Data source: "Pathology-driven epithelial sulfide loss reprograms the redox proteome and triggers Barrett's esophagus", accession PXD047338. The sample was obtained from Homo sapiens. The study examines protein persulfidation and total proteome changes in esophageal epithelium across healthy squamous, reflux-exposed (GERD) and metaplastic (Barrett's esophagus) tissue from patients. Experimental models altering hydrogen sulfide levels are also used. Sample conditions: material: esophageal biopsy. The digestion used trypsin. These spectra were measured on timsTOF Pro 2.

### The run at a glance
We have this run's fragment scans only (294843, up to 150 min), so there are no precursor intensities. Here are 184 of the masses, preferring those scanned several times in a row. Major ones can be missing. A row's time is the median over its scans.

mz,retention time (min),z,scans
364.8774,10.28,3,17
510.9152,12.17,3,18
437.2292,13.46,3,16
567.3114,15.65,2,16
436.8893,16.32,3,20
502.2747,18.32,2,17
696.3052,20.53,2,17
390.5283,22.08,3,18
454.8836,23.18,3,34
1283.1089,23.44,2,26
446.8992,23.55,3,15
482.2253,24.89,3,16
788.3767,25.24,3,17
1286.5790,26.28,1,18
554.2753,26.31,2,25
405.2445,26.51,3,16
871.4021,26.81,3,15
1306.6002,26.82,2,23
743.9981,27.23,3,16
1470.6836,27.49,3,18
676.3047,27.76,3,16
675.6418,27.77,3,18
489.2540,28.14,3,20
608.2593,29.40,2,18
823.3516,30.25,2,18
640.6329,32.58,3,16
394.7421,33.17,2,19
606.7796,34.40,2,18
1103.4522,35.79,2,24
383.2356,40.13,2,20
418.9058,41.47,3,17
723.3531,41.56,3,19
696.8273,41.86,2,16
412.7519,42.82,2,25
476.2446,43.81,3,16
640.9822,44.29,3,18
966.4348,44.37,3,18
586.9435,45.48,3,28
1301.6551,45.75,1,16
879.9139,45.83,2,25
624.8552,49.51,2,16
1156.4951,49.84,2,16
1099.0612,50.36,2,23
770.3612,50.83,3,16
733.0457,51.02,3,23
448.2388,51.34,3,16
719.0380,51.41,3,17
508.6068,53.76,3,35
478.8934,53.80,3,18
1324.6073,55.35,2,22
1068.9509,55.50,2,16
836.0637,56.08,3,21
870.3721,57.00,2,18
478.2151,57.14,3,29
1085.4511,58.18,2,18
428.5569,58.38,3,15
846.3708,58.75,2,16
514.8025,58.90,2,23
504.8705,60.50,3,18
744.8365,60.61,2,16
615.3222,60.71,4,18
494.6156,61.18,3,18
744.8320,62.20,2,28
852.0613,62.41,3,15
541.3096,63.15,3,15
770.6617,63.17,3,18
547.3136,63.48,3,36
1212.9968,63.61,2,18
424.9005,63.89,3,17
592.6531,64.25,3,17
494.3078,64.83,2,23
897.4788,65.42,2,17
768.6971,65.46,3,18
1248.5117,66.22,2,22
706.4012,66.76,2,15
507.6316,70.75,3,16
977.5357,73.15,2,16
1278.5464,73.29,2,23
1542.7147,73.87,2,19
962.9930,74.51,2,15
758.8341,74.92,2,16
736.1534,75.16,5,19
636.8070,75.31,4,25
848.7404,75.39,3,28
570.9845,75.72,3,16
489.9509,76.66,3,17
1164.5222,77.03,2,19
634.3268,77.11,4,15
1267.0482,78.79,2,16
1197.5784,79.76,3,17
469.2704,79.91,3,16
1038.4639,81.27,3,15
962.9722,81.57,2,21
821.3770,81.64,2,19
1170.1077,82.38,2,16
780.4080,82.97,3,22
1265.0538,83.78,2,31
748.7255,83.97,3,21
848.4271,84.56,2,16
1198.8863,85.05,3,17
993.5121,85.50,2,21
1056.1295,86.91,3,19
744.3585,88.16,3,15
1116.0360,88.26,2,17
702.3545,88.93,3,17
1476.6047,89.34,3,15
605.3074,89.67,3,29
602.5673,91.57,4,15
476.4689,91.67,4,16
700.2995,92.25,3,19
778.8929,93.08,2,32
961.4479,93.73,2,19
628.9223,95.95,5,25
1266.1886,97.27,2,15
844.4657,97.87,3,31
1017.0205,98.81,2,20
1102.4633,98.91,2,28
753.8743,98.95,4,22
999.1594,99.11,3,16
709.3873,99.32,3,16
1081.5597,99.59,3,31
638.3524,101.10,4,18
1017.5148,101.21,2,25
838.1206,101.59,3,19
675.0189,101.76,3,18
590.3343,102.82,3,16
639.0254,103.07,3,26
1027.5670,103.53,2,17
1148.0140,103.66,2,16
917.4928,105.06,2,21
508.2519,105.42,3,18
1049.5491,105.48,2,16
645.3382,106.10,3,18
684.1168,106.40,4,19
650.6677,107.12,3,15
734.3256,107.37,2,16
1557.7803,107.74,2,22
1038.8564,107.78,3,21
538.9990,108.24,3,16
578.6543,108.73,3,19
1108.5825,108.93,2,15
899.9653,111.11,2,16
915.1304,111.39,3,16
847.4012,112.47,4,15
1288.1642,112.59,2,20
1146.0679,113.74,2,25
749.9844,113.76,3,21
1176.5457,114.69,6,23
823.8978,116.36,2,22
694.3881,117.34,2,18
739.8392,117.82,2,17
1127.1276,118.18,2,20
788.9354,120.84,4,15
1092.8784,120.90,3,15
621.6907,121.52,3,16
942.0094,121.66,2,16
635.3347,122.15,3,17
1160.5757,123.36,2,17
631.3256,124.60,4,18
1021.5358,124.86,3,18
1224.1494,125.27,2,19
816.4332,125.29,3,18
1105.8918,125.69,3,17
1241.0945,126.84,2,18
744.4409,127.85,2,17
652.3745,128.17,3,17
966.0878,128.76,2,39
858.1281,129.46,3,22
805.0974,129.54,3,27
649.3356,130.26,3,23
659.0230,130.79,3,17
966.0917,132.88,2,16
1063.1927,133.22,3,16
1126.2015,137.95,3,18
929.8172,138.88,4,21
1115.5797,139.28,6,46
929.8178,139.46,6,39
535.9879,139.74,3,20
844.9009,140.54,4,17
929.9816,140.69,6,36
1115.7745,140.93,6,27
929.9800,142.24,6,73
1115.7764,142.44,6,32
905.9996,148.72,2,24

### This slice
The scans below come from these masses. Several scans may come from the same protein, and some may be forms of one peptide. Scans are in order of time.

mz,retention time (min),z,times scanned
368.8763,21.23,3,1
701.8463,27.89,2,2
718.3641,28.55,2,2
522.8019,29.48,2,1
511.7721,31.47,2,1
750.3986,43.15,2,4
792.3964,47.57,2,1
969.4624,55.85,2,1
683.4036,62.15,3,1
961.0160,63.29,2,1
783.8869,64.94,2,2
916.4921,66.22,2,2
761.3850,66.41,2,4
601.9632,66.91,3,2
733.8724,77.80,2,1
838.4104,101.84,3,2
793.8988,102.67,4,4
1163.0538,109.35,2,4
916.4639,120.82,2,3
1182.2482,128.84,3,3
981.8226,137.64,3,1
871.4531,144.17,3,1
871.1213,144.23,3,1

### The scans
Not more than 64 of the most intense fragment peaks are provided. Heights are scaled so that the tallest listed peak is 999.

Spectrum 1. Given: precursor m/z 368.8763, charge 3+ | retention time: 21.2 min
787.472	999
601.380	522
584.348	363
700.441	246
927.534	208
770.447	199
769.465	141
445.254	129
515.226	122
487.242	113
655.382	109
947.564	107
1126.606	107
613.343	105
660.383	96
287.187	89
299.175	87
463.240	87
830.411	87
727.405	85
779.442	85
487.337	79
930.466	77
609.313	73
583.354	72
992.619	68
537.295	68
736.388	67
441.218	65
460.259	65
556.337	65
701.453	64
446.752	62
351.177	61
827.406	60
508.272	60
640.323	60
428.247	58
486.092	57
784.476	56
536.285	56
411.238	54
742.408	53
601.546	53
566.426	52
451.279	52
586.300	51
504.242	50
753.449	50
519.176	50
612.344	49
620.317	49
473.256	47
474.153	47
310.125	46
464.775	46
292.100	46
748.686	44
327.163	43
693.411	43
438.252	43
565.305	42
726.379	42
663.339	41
Putative IDs: {"IGM[Oxidation]SVNAIRK": "probable, 90%"}
Annotated peaks:
787.472	999 y7
601.380	522 y5
584.348	363 y5-NH3
700.441	246 y6
927.534	208 y9-CH4SO
770.447	199 y7-NH3
769.465	141 y7-H2O
445.254	129 ?
515.226	122 ?
487.242	113 ?
655.382	109 ?
947.564	107 ?
1126.606	107 ?
613.343	105 ?
660.383	96 ?
287.187	89 ?
299.175	87 ?
463.240	87 ?
830.411	87 ?
727.405	85 ?
779.442	85 ?
487.337	79 y4
930.466	77 ?
609.313	73 ?
583.354	72 ?
992.619	68 ?
537.295	68 ?
736.388	67 ?
441.218	65 ?
460.259	65 ?
556.337	65 ?
701.453	64 ?
446.752	62 ?
351.177	61 ?
827.406	60 ?
508.272	60 ?
640.323	60 ?
428.247	58 ?
486.092	57 ?
784.476	56 ?
536.285	56 ?
411.238	54 ?
742.408	53 ?
601.546	53 ?
566.426	52 ?
451.279	52 ?
586.300	51 ?
504.242	50 b5
753.449	50 ?
519.176	50 ?
612.344	49 ?
620.317	49 ?
473.256	47 ?
474.153	47 ?
310.125	46 ?
464.775	46 ?
292.100	46 ?
748.686	44 ?
327.163	43 ?
693.411	43 ?
438.252	43 ?
565.305	42 ?
726.379	42 ?
663.339	41 ?

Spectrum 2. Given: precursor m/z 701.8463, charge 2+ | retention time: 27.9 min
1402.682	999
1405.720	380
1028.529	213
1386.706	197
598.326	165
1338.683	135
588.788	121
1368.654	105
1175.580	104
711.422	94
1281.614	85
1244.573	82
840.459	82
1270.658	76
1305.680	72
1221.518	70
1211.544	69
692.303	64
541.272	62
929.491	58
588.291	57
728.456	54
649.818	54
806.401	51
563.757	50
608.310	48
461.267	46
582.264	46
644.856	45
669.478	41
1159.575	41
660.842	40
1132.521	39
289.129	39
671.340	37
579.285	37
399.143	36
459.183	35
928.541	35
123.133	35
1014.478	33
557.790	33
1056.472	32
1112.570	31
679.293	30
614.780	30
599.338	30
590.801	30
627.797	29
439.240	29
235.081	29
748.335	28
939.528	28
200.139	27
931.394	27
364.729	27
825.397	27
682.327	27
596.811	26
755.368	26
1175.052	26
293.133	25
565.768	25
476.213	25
Putative IDs: {"NLM[Oxidation]TSEIHNTVK": "secure, 99%"}
Annotated peaks:
1402.682	999 ?
1405.720	380 ?
1028.529	213 y9
1386.706	197 ?
598.326	165 y5
1338.683	135 ?
588.788	121 ?
1368.654	105 ?
1175.580	104 y10
711.422	94 y6
1281.614	85 ?
1244.573	82 ?
840.459	82 y7
1270.658	76 y11-H2O
1305.680	72 ?
1221.518	70 ?
1211.544	69 ?
692.303	64 b6
541.272	62 ?
929.491	58 ?
588.291	57 y10++
728.456	54 ?
649.818	54 ?
806.401	51 ?
563.757	50 ?
608.310	48 ?
461.267	46 y4
582.264	46 ?
644.856	45 ?
669.478	41 ?
1159.575	41 ?
660.842	40 ?
1132.521	39 ?
289.129	39 ?
671.340	37 ?
579.285	37 y10-H2O++
399.143	36 ?
459.183	35 b4-NH3
928.541	35 ?
123.133	35 ?
1014.478	33 ?
557.790	33 ?
1056.472	32 b9
1112.570	31 ?
679.293	30 ?
614.780	30 ?
599.338	30 ?
590.801	30 ?
627.797	29 ?
439.240	29 ?
235.081	29 ?
748.335	28 ?
939.528	28 ?
200.139	27 a2
931.394	27 ?
364.729	27 ?
825.397	27 ?
682.327	27 ?
596.811	26 ?
755.368	26 ?
1175.052	26 ?
293.133	25 ?
565.768	25 ?
476.213	25 b4

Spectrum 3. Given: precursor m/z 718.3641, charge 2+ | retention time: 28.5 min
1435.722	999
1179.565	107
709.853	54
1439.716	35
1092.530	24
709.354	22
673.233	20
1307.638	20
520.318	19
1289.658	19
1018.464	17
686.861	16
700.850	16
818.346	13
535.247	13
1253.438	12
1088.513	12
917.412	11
Putative IDs: {"KQSTDEEVTSLAK": "secure, 99%"}
Annotated peaks:
1435.722	999 precursor
1179.565	107 y11
709.853	54 precursor-NH3++
1439.716	35 ?
1092.530	24 y10
709.354	22 precursor-H2O++
673.233	20 ?
1307.638	20 y12
520.318	19 ?
1289.658	19 ?
1018.464	17 b9
686.861	16 ?
700.850	16 ?
818.346	13 b7
535.247	13 ?
1253.438	12 ?
1088.513	12 ?
917.412	11 b8

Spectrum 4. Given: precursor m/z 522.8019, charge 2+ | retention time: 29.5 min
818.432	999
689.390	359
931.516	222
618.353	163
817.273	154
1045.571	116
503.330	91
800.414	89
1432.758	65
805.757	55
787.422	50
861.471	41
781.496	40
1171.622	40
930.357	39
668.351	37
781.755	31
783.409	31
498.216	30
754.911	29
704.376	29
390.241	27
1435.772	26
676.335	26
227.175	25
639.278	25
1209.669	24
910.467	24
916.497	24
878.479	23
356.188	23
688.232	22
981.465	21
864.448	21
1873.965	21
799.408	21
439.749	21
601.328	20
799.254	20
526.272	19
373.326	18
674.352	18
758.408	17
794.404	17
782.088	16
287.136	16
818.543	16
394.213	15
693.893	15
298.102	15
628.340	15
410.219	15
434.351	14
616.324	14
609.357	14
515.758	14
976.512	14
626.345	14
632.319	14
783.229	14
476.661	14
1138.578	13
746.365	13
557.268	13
Putative IDs: {"LIEADISKR": "secure, 99%"}
Annotated peaks:
818.432	999 y7
689.390	359 y6
931.516	222 y8
618.353	163 y5
817.273	154 ?
1045.571	116 ?
503.330	91 y4
800.414	89 y7-H2O
1432.758	65 ?
805.757	55 ?
787.422	50 ?
861.471	41 ?
781.496	40 ?
1171.622	40 ?
930.357	39 ?
668.351	37 ?
781.755	31 ?
783.409	31 ?
498.216	30 ?
754.911	29 ?
704.376	29 ?
390.241	27 y3
1435.772	26 ?
676.335	26 ?
227.175	25 b2
639.278	25 ?
1209.669	24 ?
910.467	24 ?
916.497	24 ?
878.479	23 ?
356.188	23 ?
688.232	22 ?
981.465	21 ?
864.448	21 ?
1873.965	21 ?
799.408	21 ?
439.749	21 ?
601.328	20 y5-NH3
799.254	20 ?
526.272	19 ?
373.326	18 ?
674.352	18 ?
758.408	17 ?
794.404	17 ?
782.088	16 ?
287.136	16 ?
818.543	16 ?
394.213	15 ?
693.893	15 ?
298.102	15 ?
628.340	15 ?
410.219	15 ?
434.351	14 ?
616.324	14 ?
609.357	14 ?
515.758	14 ?
976.512	14 ?
626.345	14 ?
632.319	14 ?
783.229	14 ?
476.661	14 ?
1138.578	13 ?
746.365	13 ?
557.268	13 ?

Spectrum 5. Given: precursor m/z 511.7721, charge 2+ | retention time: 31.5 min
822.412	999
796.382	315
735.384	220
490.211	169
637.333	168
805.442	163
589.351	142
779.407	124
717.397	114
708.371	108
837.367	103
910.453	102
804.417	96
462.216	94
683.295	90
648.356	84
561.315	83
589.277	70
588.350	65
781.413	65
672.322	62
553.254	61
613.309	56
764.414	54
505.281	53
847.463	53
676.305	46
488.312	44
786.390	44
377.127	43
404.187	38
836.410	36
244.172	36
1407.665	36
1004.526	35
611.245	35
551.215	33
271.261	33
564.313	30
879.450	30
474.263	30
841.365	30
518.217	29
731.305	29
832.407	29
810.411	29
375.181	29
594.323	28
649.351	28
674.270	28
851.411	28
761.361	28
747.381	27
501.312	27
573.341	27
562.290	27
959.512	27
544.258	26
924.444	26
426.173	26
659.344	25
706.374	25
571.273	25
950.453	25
Putative IDs: {"SISSSDLVSK": "favoured, 65%", "anything else": "outside chance, 35%"}
Annotated peaks:
822.412	999 y8
796.382	315 ?
735.384	220 y7
490.211	169 ?
637.333	168 ?
805.442	163 ?
589.351	142 ?
779.407	124 ?
717.397	114 ?
708.371	108 ?
837.367	103 ?
910.453	102 ?
804.417	96 y8-H2O
462.216	94 b5
683.295	90 ?
648.356	84 y6
561.315	83 y5
589.277	70 ?
588.350	65 ?
781.413	65 ?
672.322	62 b7-H2O
553.254	61 ?
613.309	56 ?
764.414	54 ?
505.281	53 ?
847.463	53 ?
676.305	46 ?
488.312	44 ?
786.390	44 ?
377.127	43 internal SSSD
404.187	38 ?
836.410	36 ?
244.172	36 ?
1407.665	36 ?
1004.526	35 ?
611.245	35 ?
551.215	33 ?
271.261	33 ?
564.313	30 ?
879.450	30 ?
474.263	30 ?
841.365	30 ?
518.217	29 ?
731.305	29 ?
832.407	29 ?
810.411	29 ?
375.181	29 b4
594.323	28 ?
649.351	28 ?
674.270	28 ?
851.411	28 ?
761.361	28 ?
747.381	27 ?
501.312	27 ?
573.341	27 ?
562.290	27 ?
959.512	27 ?
544.258	26 ?
924.444	26 ?
426.173	26 ?
659.344	25 ?
706.374	25 ?
571.273	25 ?
950.453	25 ?

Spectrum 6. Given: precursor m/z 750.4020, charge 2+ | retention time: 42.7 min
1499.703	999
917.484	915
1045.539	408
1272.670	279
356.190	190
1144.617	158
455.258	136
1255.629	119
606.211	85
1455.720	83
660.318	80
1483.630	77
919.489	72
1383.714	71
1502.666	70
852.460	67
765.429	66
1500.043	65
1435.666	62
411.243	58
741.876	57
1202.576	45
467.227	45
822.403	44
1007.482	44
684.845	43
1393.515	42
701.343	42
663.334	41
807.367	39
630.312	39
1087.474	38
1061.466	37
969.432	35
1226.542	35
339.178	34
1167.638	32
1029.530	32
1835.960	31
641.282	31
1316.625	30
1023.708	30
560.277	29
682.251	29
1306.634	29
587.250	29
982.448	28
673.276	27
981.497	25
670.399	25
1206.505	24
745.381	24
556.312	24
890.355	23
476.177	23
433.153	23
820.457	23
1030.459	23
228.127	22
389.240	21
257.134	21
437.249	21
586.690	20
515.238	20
Putative IDs: {"VQQVQP[Oxidation]AM[Oxidation]QAVIR": "outside chance, 35%", "anything else": "favoured, 65%"}
Annotated peaks:
1499.703	999 ?
917.484	915 y8
1045.539	408 y9
1272.670	279 y11
356.190	190 b3
1144.617	158 y10
455.258	136 b4
1255.629	119 y11-NH3
606.211	85 ?
1455.720	83 ?
660.318	80 ?
1483.630	77 ?
919.489	72 ?
1383.714	71 y12-NH3
1502.666	70 ?
852.460	67 ?
765.429	66 ?
1500.043	65 ?
1435.666	62 ?
411.243	58 ?
741.876	57 precursor-NH3++
1202.576	45 ?
467.227	45 ?
822.403	44 ?
1007.482	44 ?
684.845	43 ?
1393.515	42 ?
701.343	42 ?
663.334	41 ?
807.367	39 ?
630.312	39 ?
1087.474	38 ?
1061.466	37 ?
969.432	35 ?
1226.542	35 ?
339.178	34 ?
1167.638	32 ?
1029.530	32 ?
1835.960	31 ?
641.282	31 ?
1316.625	30 ?
1023.708	30 ?
560.277	29 ?
682.251	29 ?
1306.634	29 ?
587.250	29 ?
982.448	28 ?
673.276	27 ?
981.497	25 ?
670.399	25 ?
1206.505	24 ?
745.381	24 ?
556.312	24 ?
890.355	23 ?
476.177	23 ?
433.153	23 ?
820.457	23 ?
1030.459	23 ?
228.127	22 ?
389.240	21 ?
257.134	21 ?
437.249	21 b4-H2O
586.690	20 ?
515.238	20 ?

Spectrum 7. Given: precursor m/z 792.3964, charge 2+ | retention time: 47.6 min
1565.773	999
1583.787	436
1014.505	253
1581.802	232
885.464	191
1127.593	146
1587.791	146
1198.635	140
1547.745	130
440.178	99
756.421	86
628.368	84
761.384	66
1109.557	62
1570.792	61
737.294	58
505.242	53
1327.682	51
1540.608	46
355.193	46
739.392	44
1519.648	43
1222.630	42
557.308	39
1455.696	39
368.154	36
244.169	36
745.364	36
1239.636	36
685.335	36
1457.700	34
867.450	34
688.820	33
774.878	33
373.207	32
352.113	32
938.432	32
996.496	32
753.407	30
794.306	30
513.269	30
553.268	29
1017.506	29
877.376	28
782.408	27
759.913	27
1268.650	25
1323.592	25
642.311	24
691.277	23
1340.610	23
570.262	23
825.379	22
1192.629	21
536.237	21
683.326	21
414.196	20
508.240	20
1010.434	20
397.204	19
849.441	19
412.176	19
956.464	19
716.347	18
Putative IDs: {"QQEALEEQAALEPK": "secure, 99%"}
Annotated peaks:
1565.773	999 ?
1583.787	436 precursor
1014.505	253 y9
1581.802	232 ?
885.464	191 y8
1127.593	146 y10
1587.791	146 ?
1198.635	140 y11
1547.745	130 ?
440.178	99 b4-NH3
756.421	86 y7
628.368	84 y6
761.384	66 ?
1109.557	62 ?
1570.792	61 ?
737.294	58 ?
505.242	53 ?
1327.682	51 y12
1540.608	46 ?
355.193	46 y3-H2O
739.392	44 y7-NH3
1519.648	43 ?
1222.630	42 ?
557.308	39 ?
1455.696	39 ?
368.154	36 b3-H2O
244.169	36 y2
745.364	36 ?
1239.636	36 ?
685.335	36 ?
1457.700	34 ?
867.450	34 y8-H2O
688.820	33 ?
774.878	33 ?
373.207	32 y3
352.113	32 ?
938.432	32 b8-H2O
996.496	32 y9-H2O
753.407	30 ?
794.306	30 ?
513.269	30 ?
553.268	29 b5-NH3
1017.506	29 ?
877.376	28 ?
782.408	27 ?
759.913	27 ?
1268.650	25 ?
1323.592	25 b12-NH3
642.311	24 ?
691.277	23 ?
1340.610	23 b12
570.262	23 ?
825.379	22 ?
1192.629	21 ?
536.237	21 ?
683.326	21 ?
414.196	20 ?
508.240	20 ?
1010.434	20 b9-NH3
397.204	19 ?
849.441	19 ?
412.176	19 ?
956.464	19 ?
716.347	18 ?

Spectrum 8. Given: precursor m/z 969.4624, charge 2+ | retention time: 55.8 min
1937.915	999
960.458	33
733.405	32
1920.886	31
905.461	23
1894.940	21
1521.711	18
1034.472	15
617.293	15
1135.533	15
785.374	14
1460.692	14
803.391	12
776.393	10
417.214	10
Putative IDs: {"TPAFAESVTEGDVRW[Oxidation]EK": "uncertain, 40%", "anything else": "uncertain, 60%"}
Annotated peaks:
1937.915	999 precursor
960.458	33 precursor-H2O++
733.405	32 y5
1920.886	31 ?
905.461	23 y7
1894.940	21 ?
1521.711	18 y13
1034.472	15 y8
617.293	15 b6
1135.533	15 y9
785.374	14 b8-H2O
1460.692	14 b14
803.391	12 b8
776.393	10 ?
417.214	10 b4

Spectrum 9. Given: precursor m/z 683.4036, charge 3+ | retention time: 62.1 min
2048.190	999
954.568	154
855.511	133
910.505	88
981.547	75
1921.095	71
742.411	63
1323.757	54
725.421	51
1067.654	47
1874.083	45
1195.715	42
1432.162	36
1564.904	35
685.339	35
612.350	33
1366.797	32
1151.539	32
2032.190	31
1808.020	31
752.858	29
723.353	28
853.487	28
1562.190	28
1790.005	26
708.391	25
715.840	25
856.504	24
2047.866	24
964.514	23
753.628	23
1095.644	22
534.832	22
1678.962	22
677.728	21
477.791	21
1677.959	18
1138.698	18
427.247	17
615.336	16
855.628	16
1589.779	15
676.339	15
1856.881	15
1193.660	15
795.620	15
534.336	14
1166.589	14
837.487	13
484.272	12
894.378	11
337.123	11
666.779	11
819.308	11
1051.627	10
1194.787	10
Putative IDs: {"KLQNQLQGAIVIERPNVK": "secure, 99%"}
Annotated peaks:
2048.190	999 precursor
954.568	154 y8
855.511	133 y7
910.505	88 b8
981.547	75 b9
1921.095	71 ?
742.411	63 y6
1323.757	54 y12
725.421	51 b6
1067.654	47 y9
1874.083	45 ?
1195.715	42 y11
1432.162	36 ?
1564.904	35 y14
685.339	35 ?
612.350	33 b5
1366.797	32 ?
1151.539	32 ?
2032.190	31 ?
1808.020	31 ?
752.858	29 ?
723.353	28 ?
853.487	28 b7
1562.190	28 ?
1790.005	26 y16-NH3
708.391	25 b6-NH3
715.840	25 ?
856.504	24 ?
2047.866	24 ?
964.514	23 b9-NH3
753.628	23 ?
1095.644	22 ?
534.832	22 ?
1678.962	22 y15
677.728	21 precursor-NH3+++
477.791	21 y8++
1677.959	18 ?
1138.698	18 y10
427.247	17 b7++
615.336	16 ?
855.628	16 ?
1589.779	15 ?
676.339	15 ?
1856.881	15 ?
1193.660	15 ?
795.620	15 ?
534.336	14 y9++
1166.589	14 ?
837.487	13 y7-H2O
484.272	12 ?
894.378	11 ?
337.123	11 ?
666.779	11 ?
819.308	11 ?
1051.627	10 ?
1194.787	10 ?

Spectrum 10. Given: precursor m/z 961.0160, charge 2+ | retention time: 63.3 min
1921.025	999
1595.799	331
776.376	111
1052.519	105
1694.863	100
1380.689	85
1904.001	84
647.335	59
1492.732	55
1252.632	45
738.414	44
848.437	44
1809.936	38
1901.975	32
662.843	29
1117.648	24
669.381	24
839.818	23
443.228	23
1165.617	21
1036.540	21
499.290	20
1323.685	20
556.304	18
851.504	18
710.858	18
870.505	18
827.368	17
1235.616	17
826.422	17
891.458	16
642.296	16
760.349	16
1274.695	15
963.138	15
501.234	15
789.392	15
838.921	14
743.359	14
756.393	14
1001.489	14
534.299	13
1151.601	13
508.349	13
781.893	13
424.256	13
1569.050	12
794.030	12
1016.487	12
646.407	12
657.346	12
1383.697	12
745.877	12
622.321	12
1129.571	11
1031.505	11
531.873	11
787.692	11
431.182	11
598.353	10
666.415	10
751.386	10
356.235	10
Putative IDs: {"LLVSQGASIYIENKEEK": "secure, 99%"}
Annotated peaks:
1921.025	999 precursor
1595.799	331 y14
776.376	111 y6
1052.519	105 y8
1694.863	100 y15
1380.689	85 y12
1904.001	84 ?
647.335	59 y5
1492.732	55 ?
1252.632	45 y10
738.414	44 b8-H2O
848.437	44 ?
1809.936	38 ?
1901.975	32 ?
662.843	29 ?
1117.648	24 ?
669.381	24 b7
839.818	23 ?
443.228	23 ?
1165.617	21 y9
1036.540	21 ?
499.290	20 ?
1323.685	20 y11
556.304	18 ?
851.504	18 b9-H2O
710.858	18 ?
870.505	18 ?
827.368	17 ?
1235.616	17 y10-NH3
826.422	17 ?
891.458	16 ?
642.296	16 ?
760.349	16 ?
1274.695	15 b12
963.138	15 ?
501.234	15 ?
789.392	15 y14-H2O++
838.921	14 y15-H2O++
743.359	14 ?
756.393	14 ?
1001.489	14 ?
534.299	13 ?
1151.601	13 ?
508.349	13 ?
781.893	13 ?
424.256	13 ?
1569.050	12 ?
794.030	12 ?
1016.487	12 ?
646.407	12 ?
657.346	12 ?
1383.697	12 ?
745.877	12 y13-H2O++
622.321	12 ?
1129.571	11 ?
1031.505	11 ?
531.873	11 ?
787.692	11 ?
431.182	11 ?
598.353	10 b6
666.415	10 ?
751.386	10 ?
356.235	10 ?

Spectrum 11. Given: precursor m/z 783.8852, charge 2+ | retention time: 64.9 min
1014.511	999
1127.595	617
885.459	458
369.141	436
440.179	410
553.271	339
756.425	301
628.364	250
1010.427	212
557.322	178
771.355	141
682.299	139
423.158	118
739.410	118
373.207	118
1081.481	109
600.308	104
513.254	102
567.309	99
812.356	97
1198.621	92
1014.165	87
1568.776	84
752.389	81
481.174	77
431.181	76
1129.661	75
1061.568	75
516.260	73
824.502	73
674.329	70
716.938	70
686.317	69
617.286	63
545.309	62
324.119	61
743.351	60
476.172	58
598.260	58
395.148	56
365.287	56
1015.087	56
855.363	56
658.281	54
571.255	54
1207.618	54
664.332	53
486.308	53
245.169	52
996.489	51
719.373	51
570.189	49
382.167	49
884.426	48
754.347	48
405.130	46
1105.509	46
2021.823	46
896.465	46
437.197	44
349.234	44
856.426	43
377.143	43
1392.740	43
Compared with scan 7, this peptide measures about 17.02 Da lighter. The peaks in common include that scan's y3, y6, y7, y8, y9, y10 and y11.
Putative IDs: {"[Gln->pyro-Glu]-QQEALEEQAALEPK": "secure, 99%"}
Annotated peaks:
1014.511	999 y9
1127.595	617 y10
885.459	458 y8
369.141	436 b3
440.179	410 b4
553.271	339 b5
756.425	301 y7
628.364	250 y6
1010.427	212 b9
557.322	178 y5
771.355	141 ?
682.299	139 b6
423.158	118 b4-NH3
739.410	118 y7-NH3
373.207	118 y3
1081.481	109 b10
600.308	104 ?
513.254	102 ?
567.309	99 ?
812.356	97 ?
1198.621	92 y11
1014.165	87 ?
1568.776	84 ?
752.389	81 ?
481.174	77 ?
431.181	76 ?
1129.661	75 ?
1061.568	75 ?
516.260	73 ?
824.502	73 ?
674.329	70 ?
716.938	70 ?
686.317	69 ?
617.286	63 ?
545.309	62 ?
324.119	61 ?
743.351	60 ?
476.172	58 ?
598.260	58 ?
395.148	56 ?
365.287	56 ?
1015.087	56 ?
855.363	56 ?
658.281	54 ?
571.255	54 ?
1207.618	54 ?
664.332	53 y12++
486.308	53 ?
245.169	52 ?
996.489	51 y9-H2O
719.373	51 y13-H2O++
570.189	49 ?
382.167	49 ?
884.426	48 ?
754.347	48 ?
405.130	46 ?
1105.509	46 ?
2021.823	46 ?
896.465	46 ?
437.197	44 ?
349.234	44 ?
856.426	43 ?
377.143	43 ?
1392.740	43 ?

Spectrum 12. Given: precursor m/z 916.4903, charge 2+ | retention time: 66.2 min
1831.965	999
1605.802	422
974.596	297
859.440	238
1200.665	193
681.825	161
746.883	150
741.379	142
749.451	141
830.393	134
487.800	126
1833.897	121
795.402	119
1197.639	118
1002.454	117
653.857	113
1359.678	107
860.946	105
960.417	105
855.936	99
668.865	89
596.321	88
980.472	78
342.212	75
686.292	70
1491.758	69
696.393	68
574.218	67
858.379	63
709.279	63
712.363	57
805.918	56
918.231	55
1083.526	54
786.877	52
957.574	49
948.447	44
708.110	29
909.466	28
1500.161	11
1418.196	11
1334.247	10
Putative IDs: {"IINADSEDPKYIINVK": "probable, 90%"}
Annotated peaks:
1831.965	999 precursor
1605.802	422 y14
974.596	297 y8
859.440	238 ?
1200.665	193 y10-H2O
681.825	161 ?
746.883	150 ?
741.379	142 ?
749.451	141 y6
830.393	134 ?
487.800	126 y8++
1833.897	121 ?
795.402	119 ?
1197.639	118 ?
1002.454	117 ?
653.857	113 ?
1359.678	107 b12
860.946	105 ?
960.417	105 ?
855.936	99 ?
668.865	89 ?
596.321	88 ?
980.472	78 ?
342.212	75 y3-H2O
686.292	70 ?
1491.758	69 y13
696.393	68 ?
574.218	67 ?
858.379	63 b8
709.279	63 ?
712.363	57 ?
805.918	56 ?
918.231	55 ?
1083.526	54 b10
786.877	52 ?
957.574	49 y8-NH3
948.447	44 ?
708.110	29 ?
909.466	28 ?
1500.161	11 ?
1418.196	11 ?
1334.247	10 ?

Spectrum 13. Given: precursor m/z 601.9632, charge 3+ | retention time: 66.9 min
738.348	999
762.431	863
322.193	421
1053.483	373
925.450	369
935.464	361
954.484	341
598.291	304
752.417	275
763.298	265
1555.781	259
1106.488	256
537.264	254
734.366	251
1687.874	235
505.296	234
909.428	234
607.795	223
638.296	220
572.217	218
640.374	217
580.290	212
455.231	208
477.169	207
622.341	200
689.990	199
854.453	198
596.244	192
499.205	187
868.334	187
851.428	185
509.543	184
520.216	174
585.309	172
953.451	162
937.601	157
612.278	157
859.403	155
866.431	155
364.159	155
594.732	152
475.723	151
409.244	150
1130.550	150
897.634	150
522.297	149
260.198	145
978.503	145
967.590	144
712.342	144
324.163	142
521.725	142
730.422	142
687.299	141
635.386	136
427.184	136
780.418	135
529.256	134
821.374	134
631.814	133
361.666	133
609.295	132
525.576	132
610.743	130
Putative IDs: {"LHLGTTQN[Deamidated]SLTEADFR": "favoured, 70%", "anything else": "outside chance, 30%"}
Annotated peaks:
738.348	999 y6
762.431	863 ?
322.193	421 y2
1053.483	373 y9
925.450	369 ?
935.464	361 b9-H2O
954.484	341 ?
598.291	304 ?
752.417	275 ?
763.298	265 ?
1555.781	259 ?
1106.488	256 ?
537.264	254 ?
734.366	251 ?
1687.874	235 ?
505.296	234 ?
909.428	234 ?
607.795	223 ?
638.296	220 ?
572.217	218 ?
640.374	217 ?
580.290	212 ?
455.231	208 ?
477.169	207 ?
622.341	200 ?
689.990	199 ?
854.453	198 ?
596.244	192 ?
499.205	187 ?
868.334	187 ?
851.428	185 y7
509.543	184 ?
520.216	174 ?
585.309	172 ?
953.451	162 b9
937.601	157 ?
612.278	157 ?
859.403	155 ?
866.431	155 b8
364.159	155 ?
594.732	152 ?
475.723	151 ?
409.244	150 ?
1130.550	150 ?
897.634	150 ?
522.297	149 b5
260.198	145 ?
978.503	145 ?
967.590	144 ?
712.342	144 ?
324.163	142 ?
521.725	142 ?
730.422	142 ?
687.299	141 ?
635.386	136 ?
427.184	136 ?
780.418	135 ?
529.256	134 ?
821.374	134 ?
631.814	133 ?
361.666	133 ?
609.295	132 ?
525.576	132 ?
610.743	130 ?

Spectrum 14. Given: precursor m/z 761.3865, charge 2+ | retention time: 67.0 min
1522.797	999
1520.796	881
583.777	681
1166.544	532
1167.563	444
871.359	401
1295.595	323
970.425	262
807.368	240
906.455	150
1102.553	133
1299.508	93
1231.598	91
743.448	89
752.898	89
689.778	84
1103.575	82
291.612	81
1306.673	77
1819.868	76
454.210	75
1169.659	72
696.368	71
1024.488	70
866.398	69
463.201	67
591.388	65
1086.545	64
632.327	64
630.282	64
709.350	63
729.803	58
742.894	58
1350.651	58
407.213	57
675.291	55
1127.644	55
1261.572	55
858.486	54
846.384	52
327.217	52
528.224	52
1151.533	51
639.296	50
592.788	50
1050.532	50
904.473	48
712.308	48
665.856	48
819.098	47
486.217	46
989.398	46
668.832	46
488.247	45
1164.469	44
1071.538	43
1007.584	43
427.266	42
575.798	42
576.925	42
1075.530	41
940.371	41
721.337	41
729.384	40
Putative IDs: {"LLEPVVSMSDM[Dioxidation]LR": "outside chance, 20%", "LLEPVVSM[Dioxidation]SDMLR": "outside chance, 15%", "anything else": "favoured, 65%"}
Localization is not certain.
Annotated peaks, assuming the first:
1522.797	999 ?
1520.796	881 ?
583.777	681 y10++
1166.544	532 y10
1167.563	444 ?
871.359	401 y7
1295.595	323 y11
970.425	262 y8
807.368	240 ?
906.455	150 ?
1102.553	133 ?
1299.508	93 ?
1231.598	91 ?
743.448	89 ?
752.898	89 ?
689.778	84 ?
1103.575	82 ?
291.612	81 ?
1306.673	77 ?
1819.868	76 ?
454.210	75 ?
1169.659	72 ?
696.368	71 ?
1024.488	70 ?
866.398	69 ?
463.201	67 ?
591.388	65 ?
1086.545	64 ?
632.327	64 ?
630.282	64 ?
709.350	63 ?
729.803	58 ?
742.894	58 ?
1350.651	58 ?
407.213	57 ?
675.291	55 ?
1127.644	55 ?
1261.572	55 ?
858.486	54 ?
846.384	52 ?
327.217	52 ?
528.224	52 ?
1151.533	51 ?
639.296	50 y11-H2O++
592.788	50 ?
1050.532	50 ?
904.473	48 ?
712.308	48 ?
665.856	48 ?
819.098	47 ?
486.217	46 ?
989.398	46 ?
668.832	46 ?
488.247	45 ?
1164.469	44 ?
1071.538	43 b10
1007.584	43 ?
427.266	42 ?
575.798	42 ?
576.925	42 ?
1075.530	41 ?
940.371	41 ?
721.337	41 ?
729.384	40 ?

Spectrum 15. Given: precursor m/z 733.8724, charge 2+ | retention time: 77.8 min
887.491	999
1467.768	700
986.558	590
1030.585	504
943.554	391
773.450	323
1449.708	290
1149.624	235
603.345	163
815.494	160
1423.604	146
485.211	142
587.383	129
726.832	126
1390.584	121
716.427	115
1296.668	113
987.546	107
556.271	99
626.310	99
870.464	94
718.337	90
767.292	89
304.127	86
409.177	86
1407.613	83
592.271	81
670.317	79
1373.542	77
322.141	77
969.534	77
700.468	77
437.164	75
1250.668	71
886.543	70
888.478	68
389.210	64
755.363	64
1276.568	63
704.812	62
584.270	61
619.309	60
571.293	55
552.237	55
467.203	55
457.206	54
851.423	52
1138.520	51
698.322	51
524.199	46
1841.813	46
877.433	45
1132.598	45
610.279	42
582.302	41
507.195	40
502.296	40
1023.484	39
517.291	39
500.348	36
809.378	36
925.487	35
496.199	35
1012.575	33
Putative IDs: {"TDGYSGADISIIVR": "secure, 99%"}
Annotated peaks:
887.491	999 ?
1467.768	700 ?
986.558	590 ?
1030.585	504 y10
943.554	391 y9
773.450	323 ?
1449.708	290 ?
1149.624	235 ?
603.345	163 ?
815.494	160 y7
1423.604	146 ?
485.211	142 ?
587.383	129 y5
726.832	126 ?
1390.584	121 ?
716.427	115 ?
1296.668	113 ?
987.546	107 ?
556.271	99 ?
626.310	99 ?
870.464	94 ?
718.337	90 ?
767.292	89 ?
304.127	86 ?
409.177	86 ?
1407.613	83 ?
592.271	81 ?
670.317	79 ?
1373.542	77 ?
322.141	77 ?
969.534	77 ?
700.468	77 y6
437.164	75 b4
1250.668	71 y12
886.543	70 ?
888.478	68 ?
389.210	64 ?
755.363	64 ?
1276.568	63 ?
704.812	62 ?
584.270	61 ?
619.309	60 ?
571.293	55 ?
552.237	55 ?
467.203	55 ?
457.206	54 ?
851.423	52 ?
1138.520	51 ?
698.322	51 ?
524.199	46 b5
1841.813	46 ?
877.433	45 ?
1132.598	45 ?
610.279	42 ?
582.302	41 ?
507.195	40 ?
502.296	40 ?
1023.484	39 ?
517.291	39 ?
500.348	36 y4
809.378	36 ?
925.487	35 ?
496.199	35 a5
1012.575	33 y10-H2O

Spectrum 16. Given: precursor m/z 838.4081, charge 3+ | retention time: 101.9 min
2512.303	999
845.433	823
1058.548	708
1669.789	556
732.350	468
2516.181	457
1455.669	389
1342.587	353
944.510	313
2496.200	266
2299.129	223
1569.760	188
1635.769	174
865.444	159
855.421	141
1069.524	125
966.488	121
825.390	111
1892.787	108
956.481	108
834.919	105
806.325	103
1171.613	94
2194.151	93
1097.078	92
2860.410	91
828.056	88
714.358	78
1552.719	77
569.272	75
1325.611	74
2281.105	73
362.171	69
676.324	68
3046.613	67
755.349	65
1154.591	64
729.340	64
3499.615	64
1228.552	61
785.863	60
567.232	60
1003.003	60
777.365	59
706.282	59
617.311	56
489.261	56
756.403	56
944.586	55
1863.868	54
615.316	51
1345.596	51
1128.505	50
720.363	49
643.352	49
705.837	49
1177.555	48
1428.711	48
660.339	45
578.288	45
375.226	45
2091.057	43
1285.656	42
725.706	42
Putative IDs: {"DVFFKEVTDM[Oxidation]NLNVINEGGIDK": "secure, 99%"}
Annotated peaks:
2512.303	999 ?
845.433	823 y8
1058.548	708 y10
1669.789	556 ?
732.350	468 y7
2516.181	457 ?
1455.669	389 b12
1342.587	353 b11
944.510	313 y9
2496.200	266 ?
2299.129	223 y20
1569.760	188 ?
1635.769	174 ?
865.444	159 b7
855.421	141 ?
1069.524	125 ?
966.488	121 b8
825.390	111 ?
1892.787	108 ?
956.481	108 ?
834.919	105 ?
806.325	103 ?
1171.613	94 y11
2194.151	93 ?
1097.078	92 ?
2860.410	91 ?
828.056	88 ?
714.358	78 ?
1552.719	77 b13-NH3
569.272	75 ?
1325.611	74 ?
2281.105	73 y20-H2O
362.171	69 b3
676.324	68 ?
3046.613	67 ?
755.349	65 ?
1154.591	64 y11-NH3
729.340	64 ?
3499.615	64 ?
1228.552	61 b10
785.863	60 ?
567.232	60 ?
1003.003	60 y18++
777.365	59 ?
706.282	59 ?
617.311	56 ?
489.261	56 y5
756.403	56 ?
944.586	55 ?
1863.868	54 ?
615.316	51 ?
1345.596	51 ?
1128.505	50 ?
720.363	49 ?
643.352	49 y12++
705.837	49 ?
1177.555	48 ?
1428.711	48 ?
660.339	45 ?
578.288	45 ?
375.226	45 y3
2091.057	43 ?
1285.656	42 y12
725.706	42 ?

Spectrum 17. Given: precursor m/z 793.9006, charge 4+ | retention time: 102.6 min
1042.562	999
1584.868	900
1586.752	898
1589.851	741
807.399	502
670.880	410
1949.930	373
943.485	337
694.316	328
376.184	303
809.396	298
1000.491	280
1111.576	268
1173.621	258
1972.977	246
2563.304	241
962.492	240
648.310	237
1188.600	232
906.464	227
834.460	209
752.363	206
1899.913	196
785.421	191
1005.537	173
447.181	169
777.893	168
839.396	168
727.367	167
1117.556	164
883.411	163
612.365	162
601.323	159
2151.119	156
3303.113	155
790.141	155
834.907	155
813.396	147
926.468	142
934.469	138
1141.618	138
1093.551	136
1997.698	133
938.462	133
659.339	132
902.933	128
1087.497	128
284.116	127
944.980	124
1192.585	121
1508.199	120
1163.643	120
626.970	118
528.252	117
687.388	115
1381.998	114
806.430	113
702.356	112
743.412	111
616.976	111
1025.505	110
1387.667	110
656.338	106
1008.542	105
Putative IDs: {"AYYHLLEQVAPKGDEEGVPAVVIDM[Oxidation]SGLR": "probable, 90%"}
Annotated peaks:
1042.562	999 ?
1584.868	900 ?
1586.752	898 ?
1589.851	741 ?
807.399	502 y7
670.880	410 ?
1949.930	373 ?
943.485	337 ?
694.316	328 y6
376.184	303 ?
809.396	298 ?
1000.491	280 b18++
1111.576	268 ?
1173.621	258 y11
1972.977	246 ?
2563.304	241 ?
962.492	240 ?
648.310	237 b5
1188.600	232 b10
906.464	227 y8
834.460	209 ?
752.363	206 ?
1899.913	196 ?
785.421	191 ?
1005.537	173 y9
447.181	169 ?
777.893	168 ?
839.396	168 ?
727.367	167 b13-NH3++
1117.556	164 b9
883.411	163 ?
612.365	162 ?
601.323	159 ?
2151.119	156 ?
3303.113	155 ?
790.141	155 ?
834.907	155 ?
813.396	147 ?
926.468	142 ?
934.469	138 ?
1141.618	138 ?
1093.551	136 ?
1997.698	133 ?
938.462	133 ?
659.339	132 ?
902.933	128 ?
1087.497	128 ?
284.116	127 ?
944.980	124 ?
1192.585	121 ?
1508.199	120 ?
1163.643	120 ?
626.970	118 ?
528.252	117 ?
687.388	115 ?
1381.998	114 ?
806.430	113 ?
702.356	112 ?
743.412	111 ?
616.976	111 ?
1025.505	110 ?
1387.667	110 ?
656.338	106 ?
1008.542	105 ?

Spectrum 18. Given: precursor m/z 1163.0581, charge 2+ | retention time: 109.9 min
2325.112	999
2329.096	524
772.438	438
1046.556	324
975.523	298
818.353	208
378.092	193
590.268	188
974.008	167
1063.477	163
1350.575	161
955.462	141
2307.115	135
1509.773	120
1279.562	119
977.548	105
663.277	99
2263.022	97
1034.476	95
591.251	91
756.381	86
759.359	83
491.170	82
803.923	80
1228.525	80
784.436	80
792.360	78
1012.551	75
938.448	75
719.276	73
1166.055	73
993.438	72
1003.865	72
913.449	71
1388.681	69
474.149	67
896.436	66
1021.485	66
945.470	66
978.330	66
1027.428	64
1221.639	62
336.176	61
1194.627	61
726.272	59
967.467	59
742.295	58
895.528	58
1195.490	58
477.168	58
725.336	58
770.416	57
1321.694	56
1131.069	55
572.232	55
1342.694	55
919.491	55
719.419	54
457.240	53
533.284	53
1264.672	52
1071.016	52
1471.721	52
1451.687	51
Putative IDs: {"DM[Oxidation]DLVEVNEAFAPQYLAVER": "probable, 90%"}
Annotated peaks:
2325.112	999 ?
2329.096	524 ?
772.438	438 ?
1046.556	324 y9
975.523	298 y8
818.353	208 b7
378.092	193 b3
590.268	188 ?
974.008	167 ?
1063.477	163 ?
1350.575	161 b12
955.462	141 ?
2307.115	135 ?
1509.773	120 ?
1279.562	119 b11
977.548	105 ?
663.277	99 ?
2263.022	97 ?
1034.476	95 ?
591.251	91 ?
756.381	86 ?
759.359	83 ?
491.170	82 ?
803.923	80 y14++
1228.525	80 ?
784.436	80 ?
792.360	78 ?
1012.551	75 ?
938.448	75 ?
719.276	73 ?
1166.055	73 ?
993.438	72 ?
1003.865	72 ?
913.449	71 ?
1388.681	69 ?
474.149	67 ?
896.436	66 ?
1021.485	66 ?
945.470	66 ?
978.330	66 ?
1027.428	64 ?
1221.639	62 ?
336.176	61 ?
1194.627	61 ?
726.272	59 ?
967.467	59 ?
742.295	58 ?
895.528	58 ?
1195.490	58 ?
477.168	58 ?
725.336	58 ?
770.416	57 ?
1321.694	56 ?
1131.069	55 ?
572.232	55 b5-H2O
1342.694	55 ?
919.491	55 ?
719.419	54 ?
457.240	53 y4-NH3
533.284	53 ?
1264.672	52 y11
1071.016	52 ?
1471.721	52 ?
1451.687	51 ?

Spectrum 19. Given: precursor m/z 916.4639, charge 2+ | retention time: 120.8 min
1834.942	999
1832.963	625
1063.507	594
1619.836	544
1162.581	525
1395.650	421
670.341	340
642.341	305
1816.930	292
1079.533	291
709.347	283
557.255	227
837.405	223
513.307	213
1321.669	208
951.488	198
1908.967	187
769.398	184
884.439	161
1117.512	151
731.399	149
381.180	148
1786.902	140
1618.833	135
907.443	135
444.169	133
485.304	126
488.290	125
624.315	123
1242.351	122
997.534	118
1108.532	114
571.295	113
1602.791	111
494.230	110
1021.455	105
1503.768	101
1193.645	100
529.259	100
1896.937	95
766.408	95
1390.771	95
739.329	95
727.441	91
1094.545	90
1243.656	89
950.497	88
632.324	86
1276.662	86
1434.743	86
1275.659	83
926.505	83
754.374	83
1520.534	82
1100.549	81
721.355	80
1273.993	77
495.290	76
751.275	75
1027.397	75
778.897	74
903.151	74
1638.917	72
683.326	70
Putative IDs: {"VNDDIIVNW[Dioxidation]VNETLR": "probable, 85%", "anything else": "outside chance, 15%"}
Annotated peaks:
1834.942	999 ?
1832.963	625 ?
1063.507	594 y8
1619.836	544 ?
1162.581	525 y9
1395.650	421 ?
670.341	340 b6
642.341	305 a6
1816.930	292 ?
1079.533	291 ?
709.347	283 ?
557.255	227 b5
837.405	223 ?
513.307	213 ?
1321.669	208 ?
951.488	198 ?
1908.967	187 ?
769.398	184 b7
884.439	161 ?
1117.512	151 ?
731.399	149 y6
381.180	148 ?
1786.902	140 ?
1618.833	135 y13
907.443	135 precursor-H2O++
444.169	133 b4
485.304	126 ?
488.290	125 ?
624.315	123 ?
1242.351	122 ?
997.534	118 ?
1108.532	114 ?
571.295	113 ?
1602.791	111 ?
494.230	110 ?
1021.455	105 ?
1503.768	101 y12
1193.645	100 ?
529.259	100 a5
1896.937	95 ?
766.408	95 ?
1390.771	95 ?
739.329	95 ?
727.441	91 ?
1094.545	90 ?
1243.656	89 ?
950.497	88 ?
632.324	86 y5
1276.662	86 y10 iso1
1434.743	86 ?
1275.659	83 y10
926.505	83 ?
754.374	83 ?
1520.534	82 ?
1100.549	81 ?
721.355	80 ?
1273.993	77 ?
495.290	76 ?
751.275	75 ?
1027.397	75 ?
778.897	74 ?
903.151	74 ?
1638.917	72 ?
683.326	70 ?

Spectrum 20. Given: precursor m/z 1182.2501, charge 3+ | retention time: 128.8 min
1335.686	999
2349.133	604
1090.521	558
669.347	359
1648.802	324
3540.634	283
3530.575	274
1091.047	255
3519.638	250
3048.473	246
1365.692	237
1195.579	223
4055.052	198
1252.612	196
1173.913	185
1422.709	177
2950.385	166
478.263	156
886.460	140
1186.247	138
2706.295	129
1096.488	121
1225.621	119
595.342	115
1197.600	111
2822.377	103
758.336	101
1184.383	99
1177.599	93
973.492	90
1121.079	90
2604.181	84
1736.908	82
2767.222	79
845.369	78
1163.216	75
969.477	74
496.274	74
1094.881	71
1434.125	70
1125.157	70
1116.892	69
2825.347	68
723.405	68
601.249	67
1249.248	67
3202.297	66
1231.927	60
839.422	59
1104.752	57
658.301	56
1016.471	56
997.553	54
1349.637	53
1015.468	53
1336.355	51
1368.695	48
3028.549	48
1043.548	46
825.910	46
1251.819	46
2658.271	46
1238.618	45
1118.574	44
Putative IDs: {"[Gln->pyro-Glu]-QVVSVVQDEEVGLPFEASPESPPPASPDGVTEIR": "probable, 90%"}
Annotated peaks:
1335.686	999 y13
2349.133	604 ?
1090.521	558 y21++
669.347	359 ?
1648.802	324 y16
3540.634	283 ?
3530.575	274 ?
1091.047	255 ?
3519.638	250 ?
3048.473	246 ?
1365.692	237 b13
1195.579	223 b11
4055.052	198 ?
1252.612	196 b12
1173.913	185 ?
1422.709	177 y14
2950.385	166 y28
478.263	156 b5-H2O
886.460	140 y8
1186.247	138 ?
2706.295	129 ?
1096.488	121 ?
1225.621	119 ?
595.342	115 b6
1197.600	111 ?
2822.377	103 y27
758.336	101 ?
1184.383	99 ?
1177.599	93 ?
973.492	90 y9
1121.079	90 ?
2604.181	84 ?
1736.908	82 ?
2767.222	79 ?
845.369	78 ?
1163.216	75 ?
969.477	74 ?
496.274	74 b5
1094.881	71 ?
1434.125	70 ?
1125.157	70 ?
1116.892	69 ?
2825.347	68 ?
723.405	68 b7
601.249	67 ?
1249.248	67 ?
3202.297	66 ?
1231.927	60 ?
839.422	59 ?
1104.752	57 ?
658.301	56 ?
1016.471	56 ?
997.553	54 ?
1349.637	53 ?
1015.468	53 ?
1336.355	51 ?
1368.695	48 ?
3028.549	48 ?
1043.548	46 ?
825.910	46 ?
1251.819	46 ?
2658.271	46 ?
1238.618	45 y12
1118.574	44 ?

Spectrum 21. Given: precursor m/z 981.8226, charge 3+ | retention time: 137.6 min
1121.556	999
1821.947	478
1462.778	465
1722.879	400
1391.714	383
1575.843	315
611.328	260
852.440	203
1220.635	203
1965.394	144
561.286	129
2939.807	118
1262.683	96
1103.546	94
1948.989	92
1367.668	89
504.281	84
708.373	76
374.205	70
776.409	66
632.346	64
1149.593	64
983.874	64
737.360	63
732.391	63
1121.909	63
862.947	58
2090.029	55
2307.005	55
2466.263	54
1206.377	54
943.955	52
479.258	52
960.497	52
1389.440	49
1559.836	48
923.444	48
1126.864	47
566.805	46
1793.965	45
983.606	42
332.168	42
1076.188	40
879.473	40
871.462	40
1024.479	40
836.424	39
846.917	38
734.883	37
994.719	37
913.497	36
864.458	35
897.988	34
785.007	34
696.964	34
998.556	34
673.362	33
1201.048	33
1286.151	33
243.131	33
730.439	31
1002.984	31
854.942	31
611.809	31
Putative IDs: no confident match

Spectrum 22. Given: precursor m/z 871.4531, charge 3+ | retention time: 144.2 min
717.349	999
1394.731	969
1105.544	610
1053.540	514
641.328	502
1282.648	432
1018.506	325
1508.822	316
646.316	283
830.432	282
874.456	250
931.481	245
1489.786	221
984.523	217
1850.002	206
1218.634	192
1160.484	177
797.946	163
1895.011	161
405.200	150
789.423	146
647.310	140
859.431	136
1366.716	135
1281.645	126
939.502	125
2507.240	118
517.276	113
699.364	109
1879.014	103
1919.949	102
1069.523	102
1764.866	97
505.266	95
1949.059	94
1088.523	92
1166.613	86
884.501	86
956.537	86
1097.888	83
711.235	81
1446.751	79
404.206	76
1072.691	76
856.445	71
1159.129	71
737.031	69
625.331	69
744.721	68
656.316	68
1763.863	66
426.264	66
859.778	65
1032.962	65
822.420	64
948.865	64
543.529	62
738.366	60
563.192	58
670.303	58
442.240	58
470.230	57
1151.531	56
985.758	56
Putative IDs: {"GGLRPGSLDAEIDLLSSTLAELN[Deamidated]GGR": "probable, 85%", "anything else": "outside chance, 15%"}
Annotated peaks:
717.349	999 y7
1394.731	969 b14
1105.544	610 y11
1053.540	514 b11
641.328	502 b13++
1282.648	432 ?
1018.506	325 y10
1508.822	316 ?
646.316	283 y6
830.432	282 y8
874.456	250 ?
931.481	245 y9
1489.786	221 b15-H2O
984.523	217 ?
1850.002	206 ?
1218.634	192 y12
1160.484	177 ?
797.946	163 ?
1895.011	161 ?
405.200	150 ?
789.423	146 b16-NH3++
647.310	140 ?
859.431	136 ?
1366.716	135 ?
1281.645	126 b13
939.502	125 b19-H2O++
2507.240	118 ?
517.276	113 y5
699.364	109 ?
1879.014	103 b19-NH3
1919.949	102 ?
1069.523	102 ?
1764.866	97 ?
505.266	95 ?
1949.059	94 b20-H2O
1088.523	92 y11-NH3
1166.613	86 b12
884.501	86 ?
956.537	86 ?
1097.888	83 ?
711.235	81 ?
1446.751	79 y14
404.206	76 ?
1072.691	76 ?
856.445	71 ?
1159.129	71 ?
737.031	69 ?
625.331	69 b7
744.721	68 ?
656.316	68 ?
1763.863	66 ?
426.264	66 ?
859.778	65 ?
1032.962	65 ?
822.420	64 ?
948.865	64 ?
543.529	62 ?
738.366	60 ?
563.192	58 ?
670.303	58 ?
442.240	58 ?
470.230	57 ?
1151.531	56 ?
985.758	56 ?

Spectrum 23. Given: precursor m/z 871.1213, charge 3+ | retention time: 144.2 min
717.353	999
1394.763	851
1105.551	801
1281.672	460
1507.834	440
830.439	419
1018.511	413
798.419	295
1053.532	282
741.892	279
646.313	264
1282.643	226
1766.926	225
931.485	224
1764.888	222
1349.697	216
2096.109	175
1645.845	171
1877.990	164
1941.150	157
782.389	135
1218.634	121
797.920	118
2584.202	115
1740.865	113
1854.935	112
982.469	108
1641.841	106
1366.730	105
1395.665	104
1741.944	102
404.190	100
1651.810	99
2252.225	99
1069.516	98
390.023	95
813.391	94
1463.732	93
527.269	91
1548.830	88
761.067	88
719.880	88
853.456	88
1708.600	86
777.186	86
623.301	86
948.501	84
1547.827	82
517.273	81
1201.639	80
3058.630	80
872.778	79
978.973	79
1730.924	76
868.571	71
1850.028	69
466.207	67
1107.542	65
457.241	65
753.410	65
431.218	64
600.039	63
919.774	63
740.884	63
Putative IDs: {"GGLRPGSLDAEIDLLSSTLAELNGGR": "uncertain, 60%", "anything else": "uncertain, 40%"}
Annotated peaks:
717.353	999 ?
1394.763	851 ?
1105.551	801 y22-H2O++
1281.672	460 ?
1507.834	440 b15
830.439	419 ?
1018.511	413 ?
798.419	295 ?
1053.532	282 b11
741.892	279 ?
646.313	264 ?
1282.643	226 ?
1766.926	225 ?
931.485	224 ?
1764.888	222 b18-H2O
1349.697	216 ?
2096.109	175 b21
1645.845	171 ?
1877.990	164 b19-H2O
1941.150	157 ?
782.389	135 ?
1218.634	121 ?
797.920	118 b16++
2584.202	115 ?
1740.865	113 ?
1854.935	112 ?
982.469	108 ?
1641.841	106 ?
1366.730	105 ?
1395.665	104 ?
1741.944	102 ?
404.190	100 ?
1651.810	99 ?
2252.225	99 ?
1069.516	98 ?
390.023	95 ?
813.391	94 ?
1463.732	93 ?
527.269	91 b11++
1548.830	88 ?
761.067	88 ?
719.880	88 ?
853.456	88 b9
1708.600	86 ?
777.186	86 ?
623.301	86 ?
948.501	84 b19++
1547.827	82 ?
517.273	81 ?
1201.639	80 ?
3058.630	80 ?
872.778	79 ?
978.973	79 ?
1730.924	76 ?
868.571	71 ?
1850.028	69 ?
466.207	67 ?
1107.542	65 ?
457.241	65 y9-NH3++
753.410	65 ?
431.218	64 ?
600.039	63 ?
919.774	63 ?
740.884	63 ?

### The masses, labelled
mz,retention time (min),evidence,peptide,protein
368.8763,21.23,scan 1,IGM[Oxidation]SVNAIRK,TCEA1
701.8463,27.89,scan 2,NLM[Oxidation]TSEIHNTVK,ZW10
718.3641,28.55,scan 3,KQSTDEEVTSLAK,TCEA1
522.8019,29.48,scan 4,LIEADISKR,CDK5RAP3
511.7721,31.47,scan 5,SISSSDLVSK (uncertain),"VPS4B, if the peptide is right"
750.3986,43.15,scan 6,VQQVQP[Oxidation]AM[Oxidation]QAVIR (only a guess),"NIBAN2, if the peptide is right"
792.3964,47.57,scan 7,QQEALEEQAALEPK,CDK5RAP3
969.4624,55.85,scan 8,TPAFAESVTEGDVRW[Oxidation]EK (only a guess),"DLST, if the peptide is right"
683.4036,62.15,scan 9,KLQNQLQGAIVIERPNVK,VPS4B
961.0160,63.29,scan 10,LLVSQGASIYIENKEEK,PSMD10
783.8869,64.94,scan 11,[Gln->pyro-Glu]-QQEALEEQAALEPK,CDK5RAP3
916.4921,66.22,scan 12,IINADSEDPKYIINVK,PSMC2
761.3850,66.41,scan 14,LLEPVVSMSDM[Dioxidation]LR (only a guess),"VPS4B, if the peptide is right"
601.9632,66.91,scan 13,LHLGTTQN[Deamidated]SLTEADFR (uncertain),"VPS4B, if the peptide is right"
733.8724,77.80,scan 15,TDGYSGADISIIVR,VPS4B
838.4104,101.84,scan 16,DVFFKEVTDM[Oxidation]NLNVINEGGIDK,NIBAN2
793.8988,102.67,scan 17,AYYHLLEQVAPKGDEEGVPAVVIDM[Oxidation]SGLR,LCP1
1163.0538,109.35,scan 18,DM[Oxidation]DLVEVNEAFAPQYLAVER,ACAA2
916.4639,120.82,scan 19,VNDDIIVNW[Dioxidation]VNETLR,LCP1
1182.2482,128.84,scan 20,[Gln->pyro-Glu]-QVVSVVQDEEVGLPFEASPESPPPASPDGVTEIR,NIBAN2
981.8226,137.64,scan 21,unknown,-
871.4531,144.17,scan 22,GGLRPGSLDAEIDLLSSTLAELN[Deamidated]GGR,TRIP6
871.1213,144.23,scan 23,GGLRPGSLDAEIDLLSSTLAELNGGR (uncertain),"TRIP6, if the peptide is right"

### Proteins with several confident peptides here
- Scans 1 and 3: 2 peptides of Transcription elongation factor A protein 1 (TCEA1, P23193). These scans cover residues 46-67 of its 301 residues.
- Scans 4, 7 and 11: 2 peptides of CDK5 regulatory subunit-associated protein 3 (CDK5RAP3, Q96JB5). These scans cover residues 458-471 and 485-493 of its 506 residues.
- Scans 9 and 15: 2 peptides of Vacuolar protein sorting-associated protein 4B (VPS4B, O75351). These scans cover residues 115-132 and 333-346 of its 444 residues. Scans 5, 13 and 14 may belong here too.
- Scans 16 and 20: 2 peptides of Protein Niban 2 (NIBAN2, Q96TA1). These scans cover residues 363-384 and 621-654 of its 746 residues. Scan 6 may belong here too.
- Scans 17 and 19: 2 peptides of Plastin-2 (LCP1, P13796). These scans cover residues 298-326 and 516-530 of its 627 residues.